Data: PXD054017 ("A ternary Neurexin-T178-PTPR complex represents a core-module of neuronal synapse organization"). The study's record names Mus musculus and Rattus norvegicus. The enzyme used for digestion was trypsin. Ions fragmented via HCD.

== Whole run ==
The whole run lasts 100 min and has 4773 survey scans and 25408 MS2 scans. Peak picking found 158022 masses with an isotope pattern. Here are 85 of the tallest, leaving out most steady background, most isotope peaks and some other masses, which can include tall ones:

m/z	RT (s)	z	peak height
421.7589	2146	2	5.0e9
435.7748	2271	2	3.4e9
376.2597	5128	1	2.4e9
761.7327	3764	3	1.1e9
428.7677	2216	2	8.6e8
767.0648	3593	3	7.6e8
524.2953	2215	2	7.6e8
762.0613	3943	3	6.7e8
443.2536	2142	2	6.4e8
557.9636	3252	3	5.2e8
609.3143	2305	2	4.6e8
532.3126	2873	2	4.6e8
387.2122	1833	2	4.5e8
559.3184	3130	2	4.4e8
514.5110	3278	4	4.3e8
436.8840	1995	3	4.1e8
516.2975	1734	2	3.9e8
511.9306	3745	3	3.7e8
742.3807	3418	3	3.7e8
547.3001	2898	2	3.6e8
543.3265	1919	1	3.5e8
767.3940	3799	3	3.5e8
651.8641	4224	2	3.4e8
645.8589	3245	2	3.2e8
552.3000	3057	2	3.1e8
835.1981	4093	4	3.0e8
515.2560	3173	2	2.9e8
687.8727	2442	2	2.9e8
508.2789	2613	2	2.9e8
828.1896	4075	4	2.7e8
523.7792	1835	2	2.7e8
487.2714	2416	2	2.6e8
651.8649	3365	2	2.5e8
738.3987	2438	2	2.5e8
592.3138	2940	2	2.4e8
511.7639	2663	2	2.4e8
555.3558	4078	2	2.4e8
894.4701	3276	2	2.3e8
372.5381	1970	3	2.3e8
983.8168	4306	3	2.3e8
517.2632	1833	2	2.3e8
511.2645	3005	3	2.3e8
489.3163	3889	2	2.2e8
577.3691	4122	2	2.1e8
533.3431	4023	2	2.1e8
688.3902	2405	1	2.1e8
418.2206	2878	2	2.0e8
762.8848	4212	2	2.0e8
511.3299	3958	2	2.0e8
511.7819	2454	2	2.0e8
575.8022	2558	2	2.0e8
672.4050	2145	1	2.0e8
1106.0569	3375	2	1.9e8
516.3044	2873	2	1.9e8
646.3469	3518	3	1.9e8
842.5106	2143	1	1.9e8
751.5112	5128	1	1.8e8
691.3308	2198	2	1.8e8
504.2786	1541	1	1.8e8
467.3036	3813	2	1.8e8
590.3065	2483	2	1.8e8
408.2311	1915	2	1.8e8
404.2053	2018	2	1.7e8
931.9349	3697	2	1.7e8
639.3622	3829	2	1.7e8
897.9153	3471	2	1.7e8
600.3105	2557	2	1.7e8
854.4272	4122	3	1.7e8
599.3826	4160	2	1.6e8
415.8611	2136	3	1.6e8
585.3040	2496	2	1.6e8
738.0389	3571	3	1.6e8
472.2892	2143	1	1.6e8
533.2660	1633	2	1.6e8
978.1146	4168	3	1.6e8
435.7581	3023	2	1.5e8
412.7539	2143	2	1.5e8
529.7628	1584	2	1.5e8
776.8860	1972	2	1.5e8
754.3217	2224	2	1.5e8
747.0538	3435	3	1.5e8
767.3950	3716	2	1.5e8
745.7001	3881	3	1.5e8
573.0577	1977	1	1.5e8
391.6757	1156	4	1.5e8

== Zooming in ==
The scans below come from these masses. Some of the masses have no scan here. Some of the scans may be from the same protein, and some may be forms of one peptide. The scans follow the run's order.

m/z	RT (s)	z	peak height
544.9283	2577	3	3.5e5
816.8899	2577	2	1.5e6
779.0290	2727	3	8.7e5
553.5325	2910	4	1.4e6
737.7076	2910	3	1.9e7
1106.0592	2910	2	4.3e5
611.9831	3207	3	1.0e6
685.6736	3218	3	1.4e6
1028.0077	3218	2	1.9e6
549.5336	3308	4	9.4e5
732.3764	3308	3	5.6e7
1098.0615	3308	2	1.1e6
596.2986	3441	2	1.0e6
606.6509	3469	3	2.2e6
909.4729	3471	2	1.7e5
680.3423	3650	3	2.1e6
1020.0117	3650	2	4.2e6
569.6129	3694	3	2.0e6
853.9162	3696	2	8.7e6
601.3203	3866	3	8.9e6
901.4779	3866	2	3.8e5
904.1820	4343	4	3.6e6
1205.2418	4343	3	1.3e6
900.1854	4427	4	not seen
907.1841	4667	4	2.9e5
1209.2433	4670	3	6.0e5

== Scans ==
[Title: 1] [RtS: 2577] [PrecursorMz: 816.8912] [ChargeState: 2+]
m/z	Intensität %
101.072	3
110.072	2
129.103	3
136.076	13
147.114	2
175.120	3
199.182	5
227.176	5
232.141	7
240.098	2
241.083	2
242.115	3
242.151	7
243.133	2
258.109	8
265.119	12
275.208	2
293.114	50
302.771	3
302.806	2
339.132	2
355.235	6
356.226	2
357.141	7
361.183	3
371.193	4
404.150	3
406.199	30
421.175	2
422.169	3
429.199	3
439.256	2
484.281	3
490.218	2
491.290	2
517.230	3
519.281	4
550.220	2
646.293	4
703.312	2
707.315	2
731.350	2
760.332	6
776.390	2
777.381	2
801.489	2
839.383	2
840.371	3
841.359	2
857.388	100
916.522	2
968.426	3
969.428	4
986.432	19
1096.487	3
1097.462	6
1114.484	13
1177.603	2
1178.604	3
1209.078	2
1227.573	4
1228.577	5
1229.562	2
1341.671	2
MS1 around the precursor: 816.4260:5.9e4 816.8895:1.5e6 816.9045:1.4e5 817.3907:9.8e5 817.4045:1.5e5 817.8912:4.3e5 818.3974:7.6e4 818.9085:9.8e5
Assignment: YELLQEPGGGGGGGEGR
Confidence in the match: 0.99
Source protein: Protocadherin 7 (Pcdh7, A0A8I6AB03, Rattus norvegicus)
Annotated peaks:
175.120 y_1
232.141 y_2
361.183 y_3
646.293 y_8
703.312 y_9
760.332 y_10
857.388 y_11
429.199 y_11(2+)
986.432 y_12
1114.484 y_13
1227.573 y_14
293.114 b_2
406.199 b_3
519.281 b_4
776.390 b_6
839.383 y_11-18
840.371 y_11-17
968.426 y_12-18
1096.487 y_13-18
1097.462 y_13-17
265.119 a_2
491.290 a_4
199.182 int(LL-28)
227.176 int(LL)
240.098 int(QE-18)
242.151 int(LQ)
243.133 int(EL)
258.109 int(QE)
355.235 int(LLQ)
371.193 int(LQE)
484.281 int(ELLQ)
101.072 immonium Q
136.076 immonium Y
1228.577 y_14 13C

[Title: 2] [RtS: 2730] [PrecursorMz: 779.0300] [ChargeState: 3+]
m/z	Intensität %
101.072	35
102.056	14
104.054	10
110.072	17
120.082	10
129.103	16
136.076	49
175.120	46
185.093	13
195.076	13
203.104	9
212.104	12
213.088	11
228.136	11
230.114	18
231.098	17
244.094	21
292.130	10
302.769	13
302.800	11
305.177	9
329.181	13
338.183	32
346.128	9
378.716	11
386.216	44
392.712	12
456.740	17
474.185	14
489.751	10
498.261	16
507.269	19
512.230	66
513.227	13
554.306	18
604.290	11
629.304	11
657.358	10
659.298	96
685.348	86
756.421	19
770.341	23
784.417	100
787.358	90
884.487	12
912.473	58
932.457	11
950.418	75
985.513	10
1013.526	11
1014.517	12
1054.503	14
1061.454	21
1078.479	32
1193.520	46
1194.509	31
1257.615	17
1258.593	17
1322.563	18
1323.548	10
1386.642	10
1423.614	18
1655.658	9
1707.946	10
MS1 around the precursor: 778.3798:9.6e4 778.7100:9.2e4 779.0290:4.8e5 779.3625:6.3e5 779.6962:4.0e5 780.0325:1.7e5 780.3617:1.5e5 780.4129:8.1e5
Assignment: TQRPAMVQTEDQYQFC[Propionamide]YR
Confidence in the match: 0.90
Source protein: Receptor-type tyrosine-protein phosphatase delta (Ptprd, Q64487, Mus musculus)
Annotated peaks:
175.120 y_1
338.183 y_2
512.230 y_3
659.298 y_4
787.358 y_5
950.418 y_6
1078.479 y_7
1193.520 y_8
1322.563 y_9
1423.614 y_10
230.114 b_2
386.216 b_3
554.306 b_5
685.348 b_6
784.417 b_7
392.712 b_7(2+)
912.473 b_8
456.740 b_8(2+)
1013.526 b_9
507.269 b_9(2+)
629.304 b_11(2+)
770.341 y_5-17
1061.454 y_7-17
212.104 b_2-18
213.088 b_2-17
498.261 b_9-18(2+)
756.421 a_7
203.104 int(TE-28)
228.136 int(VQ)
231.098 int(TE)
244.094 int(DQ)
292.130 int(QY)
329.181 int(VQT)
346.128 int(TED)
474.185 int(QTED)
101.072 immonium Q
102.056 immonium E
104.054 immonium M
120.082 immonium F
136.076 immonium Y

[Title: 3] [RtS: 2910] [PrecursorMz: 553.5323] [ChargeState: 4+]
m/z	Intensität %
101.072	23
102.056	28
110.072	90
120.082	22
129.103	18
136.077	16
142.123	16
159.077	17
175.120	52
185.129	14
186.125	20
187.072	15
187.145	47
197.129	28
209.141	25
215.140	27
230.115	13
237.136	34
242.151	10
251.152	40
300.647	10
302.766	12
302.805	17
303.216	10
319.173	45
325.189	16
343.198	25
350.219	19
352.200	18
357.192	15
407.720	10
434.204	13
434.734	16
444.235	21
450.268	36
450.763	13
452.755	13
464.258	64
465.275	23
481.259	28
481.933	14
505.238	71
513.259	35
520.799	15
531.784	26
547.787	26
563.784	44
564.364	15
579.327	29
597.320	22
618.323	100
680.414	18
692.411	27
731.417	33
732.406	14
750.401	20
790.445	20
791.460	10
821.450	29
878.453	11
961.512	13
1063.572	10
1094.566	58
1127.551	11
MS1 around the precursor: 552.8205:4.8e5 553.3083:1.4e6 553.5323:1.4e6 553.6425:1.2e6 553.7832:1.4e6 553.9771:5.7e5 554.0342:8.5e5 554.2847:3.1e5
Assignment: LTQIETGENVTGM[Oxidation]ELEFKR
Confidence in the match: 0.99
Source protein: Receptor-type tyrosine-protein phosphatase delta (Ptprd, Q64487, Mus musculus)
Annotated peaks:
175.120 y_1
303.216 y_2
579.327 y_4
692.411 y_5
821.450 y_6
513.259 y_8(2+)
563.784 y_9(2+)
215.140 b_2
343.198 b_3
961.512 y_8-64
481.259 y_8-64(2+)
531.784 y_9-64(2+)
197.129 b_2-18
325.189 b_3-18
187.145 a_2
101.072 immonium Q
102.056 immonium E
120.082 immonium F
Likely interfering peptide: ITLHVPEHLIADGSR (3+, m/z 553.31): y_3 319.173, y_4 434.204, y_5 505.238, y_6 618.323, b_7 790.445, y_10 1094.566

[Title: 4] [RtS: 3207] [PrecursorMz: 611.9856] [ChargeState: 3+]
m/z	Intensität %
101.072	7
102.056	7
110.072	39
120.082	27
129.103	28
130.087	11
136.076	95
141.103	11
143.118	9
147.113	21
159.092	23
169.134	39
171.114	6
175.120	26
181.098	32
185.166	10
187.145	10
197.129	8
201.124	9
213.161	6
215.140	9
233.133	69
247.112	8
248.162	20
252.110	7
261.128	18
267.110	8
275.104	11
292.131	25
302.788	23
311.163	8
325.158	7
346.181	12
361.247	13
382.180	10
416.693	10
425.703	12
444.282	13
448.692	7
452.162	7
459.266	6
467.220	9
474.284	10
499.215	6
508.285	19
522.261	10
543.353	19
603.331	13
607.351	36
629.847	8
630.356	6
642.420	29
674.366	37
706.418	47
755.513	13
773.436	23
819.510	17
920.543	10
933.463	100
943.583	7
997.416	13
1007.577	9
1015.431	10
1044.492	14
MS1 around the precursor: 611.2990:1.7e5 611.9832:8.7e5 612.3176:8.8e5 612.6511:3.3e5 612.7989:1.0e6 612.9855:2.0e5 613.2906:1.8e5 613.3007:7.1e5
Assignment: M[Oxidation]LWEHNSTIVVM[Oxidation]LTK
Confidence in the match: 0.99
Source protein: Receptor-type tyrosine-protein phosphatase delta (Ptprd, Q64487, Mus musculus)
Annotated peaks:
147.113 y_1
248.162 y_2
361.247 y_3
508.285 y_4
607.351 y_5
706.418 y_6
819.510 y_7
920.543 y_8
1007.577 y_9
629.847 y_11(2+)
261.128 b_2
1015.431 b_8
129.103 y_1-18
130.087 y_1-17
444.282 y_4-64
543.353 y_5-64
642.420 y_6-64
943.583 y_9-64
197.129 b_2-64
448.692 b_7-18(2+)
997.416 b_8-18
499.215 b_8-18(2+)
233.133 a_2
346.181 int(VVM[Oxidation])
459.266 int(IVVM[Oxidation])
102.056 immonium E
110.072 immonium H
159.092 immonium W
Likely interfering peptide: YQC[Carbamidomethyl]VAELWR (2+, m/z 612.80): y_1 175.120, b_2 292.131, b_3 452.162, y_3 474.284, y_4 603.331, y_5 674.366, y_6 773.436, y_7 933.463

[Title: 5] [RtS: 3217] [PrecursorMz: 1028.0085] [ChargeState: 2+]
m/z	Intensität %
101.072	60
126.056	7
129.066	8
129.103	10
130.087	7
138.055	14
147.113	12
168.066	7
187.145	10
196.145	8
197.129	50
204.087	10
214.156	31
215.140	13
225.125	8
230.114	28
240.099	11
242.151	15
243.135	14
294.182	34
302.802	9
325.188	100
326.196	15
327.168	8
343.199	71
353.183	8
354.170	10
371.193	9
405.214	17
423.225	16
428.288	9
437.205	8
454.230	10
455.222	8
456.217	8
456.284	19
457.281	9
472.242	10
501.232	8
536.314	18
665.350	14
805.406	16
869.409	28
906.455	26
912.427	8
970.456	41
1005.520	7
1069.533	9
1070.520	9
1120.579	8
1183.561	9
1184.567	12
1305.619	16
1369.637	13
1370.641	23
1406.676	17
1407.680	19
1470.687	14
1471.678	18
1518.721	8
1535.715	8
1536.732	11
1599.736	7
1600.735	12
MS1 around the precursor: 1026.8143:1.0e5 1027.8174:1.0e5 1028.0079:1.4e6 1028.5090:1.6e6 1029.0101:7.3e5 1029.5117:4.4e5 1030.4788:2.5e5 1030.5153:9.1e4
Against scan 3, this peptide measures about 156.10 Da lighter. Recurring here: that scan's b_2 and b_3. Moved by the same mass: that scan's y_2 to 147.113 (y_1 here), y_4 to 423.225 (y_3 here), y_5 to 536.314 (y_4 here), y_6 to 665.350 (y_5 here).
Assignment: LTQIETGENVTGM[Oxidation]ELEFK
Confidence in the match: 0.99
Source protein: Receptor-type tyrosine-protein phosphatase delta (Ptprd, Q64487, Mus musculus)
Annotated peaks:
147.113 y_1
294.182 y_2
423.225 y_3
536.314 y_4
665.350 y_5
869.409 y_7
970.456 y_8
1069.533 y_9
1183.561 y_10
1369.637 y_12
1470.687 y_13
1599.736 y_14
215.140 b_2
343.199 b_3
456.284 b_4
129.103 y_1-18
130.087 y_1-17
405.214 y_3-18
906.455 y_8-64
912.427 y_16-17(2+)
197.129 b_2-18
325.188 b_3-18
187.145 a_2
428.288 a_4
214.156 int(QI-28)
225.125 int(IE-18)
230.114 int(TQ)
242.151 int(QI)
243.135 int(IE)
353.183 int(QIE-18)
371.193 int(QIE)
472.242 int(TQIE)
101.072 immonium Q
1184.567 y_10 13C
1471.678 y_13 13C
1600.735 y_14 13C

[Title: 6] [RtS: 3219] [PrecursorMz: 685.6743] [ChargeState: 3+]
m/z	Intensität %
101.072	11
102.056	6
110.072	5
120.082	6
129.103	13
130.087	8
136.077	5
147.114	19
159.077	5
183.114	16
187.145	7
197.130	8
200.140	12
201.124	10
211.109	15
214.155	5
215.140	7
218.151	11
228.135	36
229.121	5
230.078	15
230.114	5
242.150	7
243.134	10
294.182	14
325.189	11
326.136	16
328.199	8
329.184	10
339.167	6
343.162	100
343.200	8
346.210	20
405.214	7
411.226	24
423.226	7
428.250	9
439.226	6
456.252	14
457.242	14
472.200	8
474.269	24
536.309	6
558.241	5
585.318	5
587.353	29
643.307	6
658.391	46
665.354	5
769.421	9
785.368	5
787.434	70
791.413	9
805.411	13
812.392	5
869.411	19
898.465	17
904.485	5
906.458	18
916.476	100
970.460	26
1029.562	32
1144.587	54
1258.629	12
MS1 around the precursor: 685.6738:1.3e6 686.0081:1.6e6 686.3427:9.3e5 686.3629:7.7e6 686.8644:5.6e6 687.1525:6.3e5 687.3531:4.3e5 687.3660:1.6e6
Same neutral mass as scan 5, in a different charge state and at about the same time. Shared peaks include scan 5's b_3, y_1, y_2, y_3, y_4, y_5, y_7 and y_8.
Assignment: LTQIETGENVTGM[Oxidation]ELEFK
Confidence in the match: 0.99
Source protein: Receptor-type tyrosine-protein phosphatase delta (Ptprd, Q64487, Mus musculus)
Annotated peaks:
147.114 y_1
294.182 y_2
423.226 y_3
536.309 y_4
665.354 y_5
812.392 y_6
869.411 y_7
970.460 y_8
215.140 b_2
343.200 b_3
129.103 y_1-18
130.087 y_1-17
405.214 y_3-18
805.411 y_7-64
906.458 y_8-64
197.130 b_2-18
325.189 b_3-18
187.145 a_2
101.072 immonium Q
102.056 immonium E
120.082 immonium F
Likely interfering peptide: LNDLEEALQQAK (2+, m/z 686.36): y_2 218.151, b_2 228.135, b_3 343.162, y_3 346.210, y_4 474.269, y_5 587.353, y_6 658.391, b_7 785.368, y_7 787.434, y_8 916.476, y_9 1029.562, y_10 1144.587, y_11 1258.629

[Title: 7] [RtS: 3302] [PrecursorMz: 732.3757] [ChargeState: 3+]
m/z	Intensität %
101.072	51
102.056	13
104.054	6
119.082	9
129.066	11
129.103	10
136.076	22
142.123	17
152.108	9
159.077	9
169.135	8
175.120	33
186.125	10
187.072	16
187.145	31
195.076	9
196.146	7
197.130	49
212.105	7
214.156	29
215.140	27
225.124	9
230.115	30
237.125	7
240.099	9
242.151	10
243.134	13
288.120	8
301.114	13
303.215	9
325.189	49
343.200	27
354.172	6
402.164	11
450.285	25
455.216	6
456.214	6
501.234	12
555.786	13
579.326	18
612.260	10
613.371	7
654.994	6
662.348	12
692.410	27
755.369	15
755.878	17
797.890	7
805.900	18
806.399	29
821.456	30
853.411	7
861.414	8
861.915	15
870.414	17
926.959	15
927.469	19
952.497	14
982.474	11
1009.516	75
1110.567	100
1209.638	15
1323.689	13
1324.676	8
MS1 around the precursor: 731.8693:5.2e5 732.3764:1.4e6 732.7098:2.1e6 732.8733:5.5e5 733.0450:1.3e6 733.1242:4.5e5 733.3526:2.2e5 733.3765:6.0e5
Relative to scan 3, this peptide measures about 15.99 Da lighter. The peaks in common include scan 3's b_2, b_3, y_1, y_2, y_4, y_5 and y_6. Shifted by that mass, divided by the ion's charge: that scan's y_9(2+) to 555.786.
Assignment: LTQIETGENVTGMELEFKR
Confidence in the match: 0.99
Source protein: Receptor-type tyrosine-protein phosphatase delta (Ptprd, Q64487, Mus musculus)
Annotated peaks:
175.120 y_1
303.215 y_2
450.285 y_3
579.326 y_4
692.410 y_5
821.456 y_6
952.497 y_7
1009.516 y_8
1110.567 y_9
555.786 y_9(2+)
1209.638 y_10
1323.689 y_11
662.348 y_11(2+)
755.369 y_13(2+)
805.900 y_14(2+)
870.414 y_15(2+)
926.959 y_16(2+)
215.140 b_2
343.200 b_3
861.414 y_15-18(2+)
861.915 y_15-17(2+)
982.474 y_17-17(2+)
197.130 b_2-18
325.189 b_3-18
187.145 a_2
159.077 int(TG)
187.072 int(GE)
212.105 int(TQ-18)
214.156 int(QI-28)
225.124 int(IE-18)
230.115 int(TQ)
242.151 int(QI)
243.134 int(IE)
288.120 int(ETG)
301.114 int(GEN)
402.164 int(TGEN)
101.072 immonium Q
102.056 immonium E
104.054 immonium M
755.878 y_13(2+) 13C
806.399 y_14(2+) 13C
927.469 y_16(2+) 13C

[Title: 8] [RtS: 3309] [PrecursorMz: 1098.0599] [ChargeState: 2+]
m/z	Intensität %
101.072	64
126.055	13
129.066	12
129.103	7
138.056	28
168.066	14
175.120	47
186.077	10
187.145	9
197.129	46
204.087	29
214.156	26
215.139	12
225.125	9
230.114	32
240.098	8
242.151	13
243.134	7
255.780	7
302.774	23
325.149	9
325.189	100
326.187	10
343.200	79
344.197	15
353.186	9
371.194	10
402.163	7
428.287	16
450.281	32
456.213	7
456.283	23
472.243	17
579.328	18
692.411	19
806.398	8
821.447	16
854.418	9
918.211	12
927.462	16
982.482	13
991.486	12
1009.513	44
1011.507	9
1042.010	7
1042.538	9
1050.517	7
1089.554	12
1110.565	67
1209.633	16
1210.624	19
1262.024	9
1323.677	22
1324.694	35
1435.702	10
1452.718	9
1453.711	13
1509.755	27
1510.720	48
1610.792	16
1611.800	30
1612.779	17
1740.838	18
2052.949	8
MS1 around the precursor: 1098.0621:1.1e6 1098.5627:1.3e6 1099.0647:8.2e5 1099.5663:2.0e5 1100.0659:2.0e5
The same neutral mass as scan 7, in a different charge state and at about the same time. Shared peaks include that scan's y_3, y_4, y_5, y_6, y_8, y_9, y_10 and y_11.
Assignment: LTQIETGENVTGMELEFKR
Confidence in the match: 0.99
Source protein: Receptor-type tyrosine-protein phosphatase delta (Ptprd, Q64487, Mus musculus)
Annotated peaks:
175.120 y_1
450.281 y_3
579.328 y_4
692.411 y_5
821.447 y_6
1009.513 y_8
1110.565 y_9
1209.633 y_10
1323.677 y_11
1452.718 y_12
1509.755 y_13
1610.792 y_14
215.139 b_2
343.200 b_3
456.283 b_4
1435.702 y_12-17
982.482 y_17-17(2+)
197.129 b_2-18
325.189 b_3-18
854.418 b_8-18
187.145 a_2
428.287 a_4
1089.554 p-17(2+)
214.156 int(QI-28)
225.125 int(IE-18)
230.114 int(TQ)
242.151 int(QI)
243.134 int(IE)
353.186 int(QIE-18)
371.194 int(QIE)
402.163 int(TGEN)
472.243 int(TQIE)
101.072 immonium Q
1453.711 y_12 13C
1611.800 y_14 13C

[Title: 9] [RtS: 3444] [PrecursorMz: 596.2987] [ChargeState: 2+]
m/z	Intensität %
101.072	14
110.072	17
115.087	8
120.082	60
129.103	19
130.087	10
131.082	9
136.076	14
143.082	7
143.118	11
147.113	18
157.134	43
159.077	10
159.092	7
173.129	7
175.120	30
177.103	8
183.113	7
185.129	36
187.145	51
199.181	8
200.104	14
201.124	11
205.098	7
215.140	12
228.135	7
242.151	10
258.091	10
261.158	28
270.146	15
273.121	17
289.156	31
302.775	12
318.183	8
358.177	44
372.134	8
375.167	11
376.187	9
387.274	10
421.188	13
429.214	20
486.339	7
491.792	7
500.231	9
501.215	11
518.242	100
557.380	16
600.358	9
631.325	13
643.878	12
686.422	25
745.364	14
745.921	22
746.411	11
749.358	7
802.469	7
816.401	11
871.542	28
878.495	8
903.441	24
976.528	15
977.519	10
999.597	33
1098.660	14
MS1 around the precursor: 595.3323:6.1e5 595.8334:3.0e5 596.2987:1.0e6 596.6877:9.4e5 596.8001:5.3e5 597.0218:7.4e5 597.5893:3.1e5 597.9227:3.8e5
Assignment: [Formyl]-FISANLPC[Carbamidomethyl]NK
Confidence in the match: 0.90
Source protein: Receptor-type tyrosine-protein phosphatase delta (Ptprd, Q64487, Mus musculus) (or a close relative)
Annotated peaks:
147.113 y_1
261.158 y_2
421.188 y_3
518.242 y_4
631.325 y_5
745.364 y_6
816.401 y_7
903.441 y_8
289.156 b_2
376.187 b_3
129.103 y_1-18
130.087 y_1-17
500.231 y_4-18
501.215 y_4-17
358.177 b_3-18
429.214 b_4-18
273.121 int(SAN)
372.134 int(PC[Carbamidomethyl]N)
120.082 immonium F

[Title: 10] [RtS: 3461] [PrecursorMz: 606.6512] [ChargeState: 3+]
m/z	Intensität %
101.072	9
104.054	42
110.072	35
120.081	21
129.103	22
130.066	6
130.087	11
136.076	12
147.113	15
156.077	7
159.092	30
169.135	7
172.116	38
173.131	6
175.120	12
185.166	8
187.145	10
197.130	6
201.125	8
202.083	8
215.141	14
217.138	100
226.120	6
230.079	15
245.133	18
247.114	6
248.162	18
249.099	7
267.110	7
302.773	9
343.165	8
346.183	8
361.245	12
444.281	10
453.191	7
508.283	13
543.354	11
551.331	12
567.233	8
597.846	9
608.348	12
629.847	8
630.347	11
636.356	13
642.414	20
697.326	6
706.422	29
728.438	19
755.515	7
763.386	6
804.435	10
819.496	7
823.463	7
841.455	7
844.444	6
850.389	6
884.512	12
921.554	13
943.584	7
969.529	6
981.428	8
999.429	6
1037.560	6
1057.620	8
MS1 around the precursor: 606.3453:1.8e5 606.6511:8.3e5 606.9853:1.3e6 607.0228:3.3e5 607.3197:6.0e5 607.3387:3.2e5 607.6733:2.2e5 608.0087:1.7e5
Against scan 4, the neutral mass is about 16.00 Da lighter. The peaks in common include scan 4's y_1, y_2, y_3, y_4, y_6, y_7 and y_11(2+). Shifted by that mass: that scan's b_8 to 999.429.
Assignment: MLWEHNSTIVVM[Oxidation]LTK
Confidence in the match: 0.99
Source protein: Receptor-type tyrosine-protein phosphatase delta (Ptprd, Q64487, Mus musculus)
Annotated peaks:
147.113 y_1
248.162 y_2
361.245 y_3
508.283 y_4
706.422 y_6
819.496 y_7
629.847 y_11(2+)
245.133 b_2
697.326 b_5
999.429 b_8
129.103 y_1-18
130.087 y_1-17
444.281 y_4-64
543.354 y_5-64
943.584 y_9-64
597.846 y_11-64(2+)
981.428 b_8-18
217.138 a_2
187.145 int(TI-28)
197.130 int(TI-18)
202.083 int(NS)
215.141 int(TI)
247.114 int(VM[Oxidation])
249.099 int(EH-18)
267.110 int(EH)
346.183 int(VVM[Oxidation])
453.191 int(WEH)
567.233 int(WEHN)
104.054 immonium M
110.072 immonium H
159.092 immonium W
630.347 y_11(2+) 13C

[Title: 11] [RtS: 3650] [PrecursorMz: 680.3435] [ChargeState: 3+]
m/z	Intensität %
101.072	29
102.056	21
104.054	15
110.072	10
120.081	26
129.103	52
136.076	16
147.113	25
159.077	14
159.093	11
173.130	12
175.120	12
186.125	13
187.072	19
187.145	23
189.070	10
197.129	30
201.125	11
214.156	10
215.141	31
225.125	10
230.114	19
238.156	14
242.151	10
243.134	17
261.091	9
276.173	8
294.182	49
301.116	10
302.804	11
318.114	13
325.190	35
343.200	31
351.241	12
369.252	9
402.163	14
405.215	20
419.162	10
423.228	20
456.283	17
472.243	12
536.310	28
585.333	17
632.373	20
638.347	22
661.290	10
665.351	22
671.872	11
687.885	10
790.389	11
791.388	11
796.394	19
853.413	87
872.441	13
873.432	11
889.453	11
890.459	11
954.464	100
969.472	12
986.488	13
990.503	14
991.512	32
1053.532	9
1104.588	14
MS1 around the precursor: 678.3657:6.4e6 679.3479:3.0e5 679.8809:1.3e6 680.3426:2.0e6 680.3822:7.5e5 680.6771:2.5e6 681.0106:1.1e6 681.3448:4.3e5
Relative to scan 6, the neutral mass is about 15.99 Da lighter. The peaks in common include scan 6's b_2, b_3, y_1, y_2, y_3, y_4 and y_5. Shifted by that mass: scan 6's y_6 to 796.394, y_7 to 853.413, y_8 to 954.464.
Assignment: LTQIETGENVTGMELEFK
Confidence in the match: 0.99
Source protein: Receptor-type tyrosine-protein phosphatase delta (Ptprd, Q64487, Mus musculus)
Annotated peaks:
147.113 y_1
294.182 y_2
423.228 y_3
536.310 y_4
665.351 y_5
796.394 y_6
853.413 y_7
954.464 y_8
1053.532 y_9
215.141 b_2
343.200 b_3
456.283 b_4
872.441 b_8
986.488 b_9
129.103 y_1-18
276.173 y_2-18
405.215 y_3-18
197.129 b_2-18
325.190 b_3-18
187.145 a_2
159.077 int(TG)
173.130 int(VT-28)
187.072 int(GE)
189.070 int(GM)
201.125 int(VT)
214.156 int(QI-28)
225.125 int(IE-18)
230.114 int(TQ)
242.151 int(QI)
243.134 int(IE)
261.091 int(ME)
301.116 int(GEN)
318.114 int(GME)
402.163 int(TGEN)
419.162 int(TGME)
472.243 int(TQIE)
101.072 immonium Q
102.056 immonium E
104.054 immonium M
120.081 immonium F

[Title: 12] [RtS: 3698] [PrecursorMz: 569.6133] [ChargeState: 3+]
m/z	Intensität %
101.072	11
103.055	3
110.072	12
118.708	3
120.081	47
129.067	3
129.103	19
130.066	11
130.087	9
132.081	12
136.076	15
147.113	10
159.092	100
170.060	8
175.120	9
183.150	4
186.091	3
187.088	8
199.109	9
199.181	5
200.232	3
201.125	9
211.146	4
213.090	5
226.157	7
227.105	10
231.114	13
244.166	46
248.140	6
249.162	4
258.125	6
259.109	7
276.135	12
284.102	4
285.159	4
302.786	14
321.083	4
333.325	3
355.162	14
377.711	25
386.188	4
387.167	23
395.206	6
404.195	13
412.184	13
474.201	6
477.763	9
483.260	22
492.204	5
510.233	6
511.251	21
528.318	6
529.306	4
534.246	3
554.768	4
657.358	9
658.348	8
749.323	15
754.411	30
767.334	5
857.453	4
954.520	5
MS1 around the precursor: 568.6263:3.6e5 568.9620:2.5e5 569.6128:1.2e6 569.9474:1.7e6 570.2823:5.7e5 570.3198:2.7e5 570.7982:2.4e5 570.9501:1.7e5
Assignment: QFQFTDWPEQGVPK
Confidence in the match: 0.99
Source protein: Receptor-type tyrosine-protein phosphatase delta (Ptprd, Q64487, Mus musculus) (or a close relative)
Annotated peaks:
147.113 y_1
244.166 y_2
528.318 y_5
657.358 y_6
754.411 y_7
377.711 y_7(2+)
276.135 b_2
404.195 b_3
767.334 b_6
129.103 y_1-18
130.087 y_1-17
226.157 y_2-18
258.125 b_2-18
259.109 b_2-17
386.188 b_3-18
387.167 b_3-17
749.323 b_6-18
101.072 a_1
248.140 a_2
199.109 int(PE-28)
227.105 int(PE)
285.159 int(QGV)
355.162 int(PEQ)
412.184 int(PEQG)
511.251 int(PEQGV)
120.081 immonium F
159.092 immonium W

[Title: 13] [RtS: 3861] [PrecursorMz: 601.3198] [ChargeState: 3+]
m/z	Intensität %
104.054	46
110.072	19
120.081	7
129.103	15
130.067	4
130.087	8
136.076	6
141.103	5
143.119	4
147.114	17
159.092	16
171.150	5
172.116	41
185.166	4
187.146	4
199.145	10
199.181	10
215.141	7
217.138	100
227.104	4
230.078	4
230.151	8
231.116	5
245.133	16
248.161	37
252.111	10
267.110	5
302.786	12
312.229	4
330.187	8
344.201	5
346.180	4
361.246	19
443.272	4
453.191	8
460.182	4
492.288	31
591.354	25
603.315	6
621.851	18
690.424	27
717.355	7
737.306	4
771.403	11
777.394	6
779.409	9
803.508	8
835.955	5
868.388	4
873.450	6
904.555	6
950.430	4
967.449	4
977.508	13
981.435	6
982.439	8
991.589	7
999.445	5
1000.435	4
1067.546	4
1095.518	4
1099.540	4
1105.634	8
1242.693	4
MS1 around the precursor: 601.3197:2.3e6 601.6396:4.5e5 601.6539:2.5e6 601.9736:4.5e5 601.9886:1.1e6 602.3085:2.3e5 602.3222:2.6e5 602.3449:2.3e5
Compared with scan 10, the neutral mass is about 15.99 Da lighter. Recurring here: that scan's b_2, b_8, y_1, y_2 and y_3. Moved by the same mass, divided by the ion's charge: that scan's y_4 to 492.288, y_6 to 690.424, y_7 to 803.508, y_11(2+) to 621.851.
Assignment: MLWEHNSTIVVMLTK
Confidence in the match: 0.99
Source protein: Receptor-type tyrosine-protein phosphatase delta (Ptprd, Q64487, Mus musculus)
Annotated peaks:
147.114 y_1
248.161 y_2
361.246 y_3
492.288 y_4
591.354 y_5
690.424 y_6
803.508 y_7
904.555 y_8
991.589 y_9
1105.634 y_10
1242.693 y_11
621.851 y_11(2+)
779.409 y_13(2+)
835.955 y_14(2+)
245.133 b_2
999.445 b_8
129.103 y_1-18
130.087 y_1-17
230.151 y_2-18
981.435 b_8-18
217.138 a_2
171.150 int(VV-28)
187.146 int(TI-28)
199.145 int(VV)
215.141 int(TI)
231.116 int(VM)
252.111 int(HN)
267.110 int(EH)
312.229 int(IVV)
330.187 int(VVM)
344.201 int(VML)
346.180 int(MLT)
443.272 int(IVVM)
453.191 int(WEH)
104.054 immonium M
110.072 immonium H
159.092 immonium W
982.439 b_8-18 13C

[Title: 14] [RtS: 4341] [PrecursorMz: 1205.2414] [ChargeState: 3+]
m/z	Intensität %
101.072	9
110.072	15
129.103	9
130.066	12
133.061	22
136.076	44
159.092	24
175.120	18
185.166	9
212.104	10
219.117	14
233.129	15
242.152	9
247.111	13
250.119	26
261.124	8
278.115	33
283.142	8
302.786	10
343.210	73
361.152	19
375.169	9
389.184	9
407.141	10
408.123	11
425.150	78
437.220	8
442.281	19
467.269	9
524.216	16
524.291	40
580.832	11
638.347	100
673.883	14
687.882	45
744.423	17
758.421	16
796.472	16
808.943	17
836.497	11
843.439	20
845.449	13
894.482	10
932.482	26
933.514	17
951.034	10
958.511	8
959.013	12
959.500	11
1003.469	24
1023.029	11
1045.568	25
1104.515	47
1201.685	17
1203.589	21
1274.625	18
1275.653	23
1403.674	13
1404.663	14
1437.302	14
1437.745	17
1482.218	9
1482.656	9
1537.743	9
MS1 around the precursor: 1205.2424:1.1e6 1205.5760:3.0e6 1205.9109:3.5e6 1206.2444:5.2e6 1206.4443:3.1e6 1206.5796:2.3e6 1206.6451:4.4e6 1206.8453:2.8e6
Assignment: NYM[Oxidation]VQTEDQYIFIHDALLEAVTC[Carbamidomethyl]GNTEVPAR
Confidence in the match: 0.90
Source protein: Receptor-type tyrosine-protein phosphatase delta (Ptprd, Q64487, Mus musculus)
Annotated peaks:
175.120 y_1
343.210 y_3
442.281 y_4
843.439 y_8
1003.469 y_9
1104.515 y_10
1203.589 y_11
1274.625 y_12
1403.674 y_13
278.115 b_2
425.150 b_3
524.216 b_4
361.152 b_3-64
407.141 b_3-18
408.123 b_3-17
250.119 a_2
375.169 int(M[Oxidation]VQ)
437.220 int(IHDA)
101.072 immonium Q
110.072 immonium H
136.076 immonium Y

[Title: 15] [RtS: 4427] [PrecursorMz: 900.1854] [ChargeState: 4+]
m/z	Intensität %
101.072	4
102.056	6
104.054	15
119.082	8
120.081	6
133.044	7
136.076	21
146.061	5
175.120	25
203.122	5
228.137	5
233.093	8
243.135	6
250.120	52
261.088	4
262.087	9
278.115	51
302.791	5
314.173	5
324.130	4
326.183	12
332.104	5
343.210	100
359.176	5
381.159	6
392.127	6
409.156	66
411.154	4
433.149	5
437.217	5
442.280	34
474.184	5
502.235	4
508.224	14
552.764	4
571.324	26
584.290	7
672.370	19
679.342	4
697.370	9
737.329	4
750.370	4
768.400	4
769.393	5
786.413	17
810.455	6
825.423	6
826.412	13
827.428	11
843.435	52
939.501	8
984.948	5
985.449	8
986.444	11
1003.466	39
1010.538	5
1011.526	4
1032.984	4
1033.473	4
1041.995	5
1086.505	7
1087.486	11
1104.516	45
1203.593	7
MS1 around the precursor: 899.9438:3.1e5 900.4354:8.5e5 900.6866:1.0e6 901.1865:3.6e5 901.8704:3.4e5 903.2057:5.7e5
Against scan 14, this peptide measures about 15.99 Da lighter. Shared peaks include that scan's b_2, y_1, y_3, y_4, y_8, y_9, y_10 and y_11. Shifted by that mass: scan 14's b_3 to 409.156, b_4 to 508.224.
Assignment: NYMVQTEDQYIFIHDALLEAVTC[Carbamidomethyl]GNTEVPAR
Confidence in the match: 0.99
Source protein: Receptor-type tyrosine-protein phosphatase delta (Ptprd, Q64487, Mus musculus)
Annotated peaks:
175.120 y_1
343.210 y_3
442.280 y_4
571.324 y_5
672.370 y_6
786.413 y_7
843.435 y_8
1003.466 y_9
502.235 y_9(2+)
1104.516 y_10
552.764 y_10(2+)
1203.593 y_11
278.115 b_2
409.156 b_3
508.224 b_4
737.329 b_6
984.948 b_16(2+)
326.183 y_3-17
768.400 y_7-18
769.393 y_7-17
825.423 y_8-18
826.412 y_8-17
985.449 y_9-18
986.444 y_9-17
1086.505 y_10-18
1087.486 y_10-17
750.370 y_14-17(2+)
261.088 b_2-17
392.127 b_3-17
1032.984 b_17-17(2+)
250.120 a_2
381.159 a_3
228.137 int(VQ)
243.135 int(LE)
262.087 int(TC[Carbamidomethyl])
314.173 int(LEA)
324.130 int(HDA)
332.104 int(C[Carbamidomethyl]GN)
359.176 int(MVQ)
433.149 int(TC[Carbamidomethyl]GN)
437.217 int(IHDA)
474.184 int(QTED)
101.072 immonium Q
102.056 immonium E
104.054 immonium M
120.081 immonium F
133.044 immonium C(cam)
136.076 immonium Y

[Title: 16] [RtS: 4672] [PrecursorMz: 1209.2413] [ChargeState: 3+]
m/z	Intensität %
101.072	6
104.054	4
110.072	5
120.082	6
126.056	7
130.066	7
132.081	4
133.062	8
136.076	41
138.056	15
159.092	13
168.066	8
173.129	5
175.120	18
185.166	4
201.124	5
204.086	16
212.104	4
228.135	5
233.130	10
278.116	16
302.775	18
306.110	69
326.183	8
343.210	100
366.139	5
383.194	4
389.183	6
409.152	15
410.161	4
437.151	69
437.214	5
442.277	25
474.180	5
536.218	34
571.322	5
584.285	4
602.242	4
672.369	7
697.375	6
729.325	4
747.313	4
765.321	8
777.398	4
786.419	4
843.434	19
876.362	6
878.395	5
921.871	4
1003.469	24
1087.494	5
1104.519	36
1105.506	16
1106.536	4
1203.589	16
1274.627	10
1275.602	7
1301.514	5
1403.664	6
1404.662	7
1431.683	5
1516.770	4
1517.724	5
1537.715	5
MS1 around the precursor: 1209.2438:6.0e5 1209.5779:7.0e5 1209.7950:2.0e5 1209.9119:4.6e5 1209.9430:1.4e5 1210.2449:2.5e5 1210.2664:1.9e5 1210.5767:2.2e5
Relative to scan 15, this peptide measures about 27.99 Da heavier. Recurring here: scan 15's y_4, y_5, y_6, y_7, y_8, y_9, y_10 and y_11. Shifted by that mass: scan 15's b_2 to 306.110, b_3 to 437.151, b_4 to 536.218, b_6 to 765.321.
Assignment: [Formyl]-NYMVQTEDQYIFIHDALLEAVTC[Carbamidomethyl]GNTEVPAR
Confidence in the match: 0.90
Source protein: Receptor-type tyrosine-protein phosphatase delta (Ptprd, Q64487, Mus musculus)
Annotated peaks:
175.120 y_1
343.210 y_3
442.277 y_4
571.322 y_5
672.369 y_6
786.419 y_7
843.434 y_8
1003.469 y_9
1104.519 y_10
1203.589 y_11
1274.627 y_12
1403.664 y_13
1516.770 y_14
306.110 b_2
437.151 b_3
536.218 b_4
765.321 b_6
326.183 y_3-17
1087.494 y_10-17
747.313 b_6-18
876.362 b_7-18
278.116 a_2
409.152 a_3
173.129 int(VT-28)
201.124 int(VT)
228.135 int(VQ)
437.214 int(IHDA)
101.072 immonium Q
104.054 immonium M
110.072 immonium H
120.082 immonium F
136.076 immonium Y
1404.662 y_13 13C

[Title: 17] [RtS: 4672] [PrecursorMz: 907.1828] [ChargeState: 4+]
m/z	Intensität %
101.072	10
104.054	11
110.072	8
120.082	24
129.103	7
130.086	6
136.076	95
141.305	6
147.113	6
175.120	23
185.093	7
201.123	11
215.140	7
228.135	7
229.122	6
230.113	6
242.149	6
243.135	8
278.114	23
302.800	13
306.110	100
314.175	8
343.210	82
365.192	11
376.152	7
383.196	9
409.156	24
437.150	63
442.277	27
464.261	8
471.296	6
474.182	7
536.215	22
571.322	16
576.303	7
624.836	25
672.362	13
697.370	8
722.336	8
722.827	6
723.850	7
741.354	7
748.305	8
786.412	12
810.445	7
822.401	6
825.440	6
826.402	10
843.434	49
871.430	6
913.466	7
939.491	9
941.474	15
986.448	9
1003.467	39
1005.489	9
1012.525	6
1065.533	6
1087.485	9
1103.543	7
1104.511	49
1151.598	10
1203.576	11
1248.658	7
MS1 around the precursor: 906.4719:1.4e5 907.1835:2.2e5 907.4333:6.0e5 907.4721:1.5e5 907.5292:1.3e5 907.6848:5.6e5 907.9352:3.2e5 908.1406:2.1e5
Assignment: [Formyl]-NYMVQTEDQYIFIHDALLEAVTC[Carbamidomethyl]GNTEVPAR
Confidence in the match: 0.40
Source protein: Receptor-type tyrosine-protein phosphatase delta (Ptprd, Q64487, Mus musculus), if the peptide is right
Annotated peaks:
175.120 y_1
343.210 y_3
442.277 y_4
571.322 y_5
672.362 y_6
786.412 y_7
843.434 y_8
1003.467 y_9
1104.511 y_10
1203.576 y_11
306.110 b_2
437.150 b_3
536.215 b_4
826.402 y_8-17
986.448 y_9-17
1087.485 y_10-17
748.305 b_6-17
278.114 a_2
409.156 a_3
201.123 int(VT)
215.140 int(LE-28)
228.135 int(VQ)
230.113 int(QT)
243.135 int(LE)
474.182 int(QTED)
101.072 immonium Q
104.054 immonium M
110.072 immonium H
120.082 immonium F
136.076 immonium Y

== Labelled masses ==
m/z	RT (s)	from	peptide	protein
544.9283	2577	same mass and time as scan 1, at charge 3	YELLQEPGGGGGGGEGR	Pcdh7
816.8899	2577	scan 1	YELLQEPGGGGGGGEGR	Pcdh7
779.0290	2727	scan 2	TQRPAMVQTEDQYQFC[Propionamide]YR	Ptprd
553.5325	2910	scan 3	LTQIETGENVTGM[Oxidation]ELEFKR	Ptprd
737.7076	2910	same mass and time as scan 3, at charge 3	LTQIETGENVTGM[Oxidation]ELEFKR	Ptprd
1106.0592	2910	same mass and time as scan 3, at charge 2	LTQIETGENVTGM[Oxidation]ELEFKR	Ptprd
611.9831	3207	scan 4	M[Oxidation]LWEHNSTIVVM[Oxidation]LTK	Ptprd
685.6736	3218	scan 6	LTQIETGENVTGM[Oxidation]ELEFK	Ptprd
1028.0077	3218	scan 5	LTQIETGENVTGM[Oxidation]ELEFK	Ptprd
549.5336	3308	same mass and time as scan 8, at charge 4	LTQIETGENVTGMELEFKR	Ptprd
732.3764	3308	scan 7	LTQIETGENVTGMELEFKR	Ptprd
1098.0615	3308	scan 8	LTQIETGENVTGMELEFKR	Ptprd
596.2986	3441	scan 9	[Formyl]-FISANLPC[Carbamidomethyl]NK	Ptprd (or a close relative)
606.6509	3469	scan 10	MLWEHNSTIVVM[Oxidation]LTK	Ptprd
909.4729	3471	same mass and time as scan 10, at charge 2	MLWEHNSTIVVM[Oxidation]LTK	Ptprd
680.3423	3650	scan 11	LTQIETGENVTGMELEFK	Ptprd
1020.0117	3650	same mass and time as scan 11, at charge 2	LTQIETGENVTGMELEFK	Ptprd
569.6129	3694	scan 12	QFQFTDWPEQGVPK	Ptprd (or a close relative)
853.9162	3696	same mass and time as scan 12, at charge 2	QFQFTDWPEQGVPK	Ptprd (or a close relative)
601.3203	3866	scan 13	MLWEHNSTIVVMLTK	Ptprd
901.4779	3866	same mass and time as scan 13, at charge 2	MLWEHNSTIVVMLTK	Ptprd
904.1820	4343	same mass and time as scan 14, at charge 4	NYM[Oxidation]VQTEDQYIFIHDALLEAVTC[Carbamidomethyl]GNTEVPAR	Ptprd
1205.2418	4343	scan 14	NYM[Oxidation]VQTEDQYIFIHDALLEAVTC[Carbamidomethyl]GNTEVPAR	Ptprd
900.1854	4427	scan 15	NYMVQTEDQYIFIHDALLEAVTC[Carbamidomethyl]GNTEVPAR	Ptprd
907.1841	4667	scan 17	[Formyl]-NYMVQTEDQYIFIHDALLEAVTC[Carbamidomethyl]GNTEVPAR (only a guess)	Ptprd, if the peptide is right
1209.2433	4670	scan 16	[Formyl]-NYMVQTEDQYIFIHDALLEAVTC[Carbamidomethyl]GNTEVPAR	Ptprd

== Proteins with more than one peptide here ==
- Scans 2, 3, 4, 5, 6, 7, 8, 9, 10, 11, 12, 13, 14, 15 and 16: 7 peptides of Receptor-type tyrosine-protein phosphatase delta (Ptprd, Q64487, Mus musculus). These scans cover residues 1593-1623, 1632-1650, 1661-1670, 1731-1745, 1802-1815 and 1881-1898 of its 1912 residues. 2 of the peptides could also come from a close relative. Scan 17 may belong here too.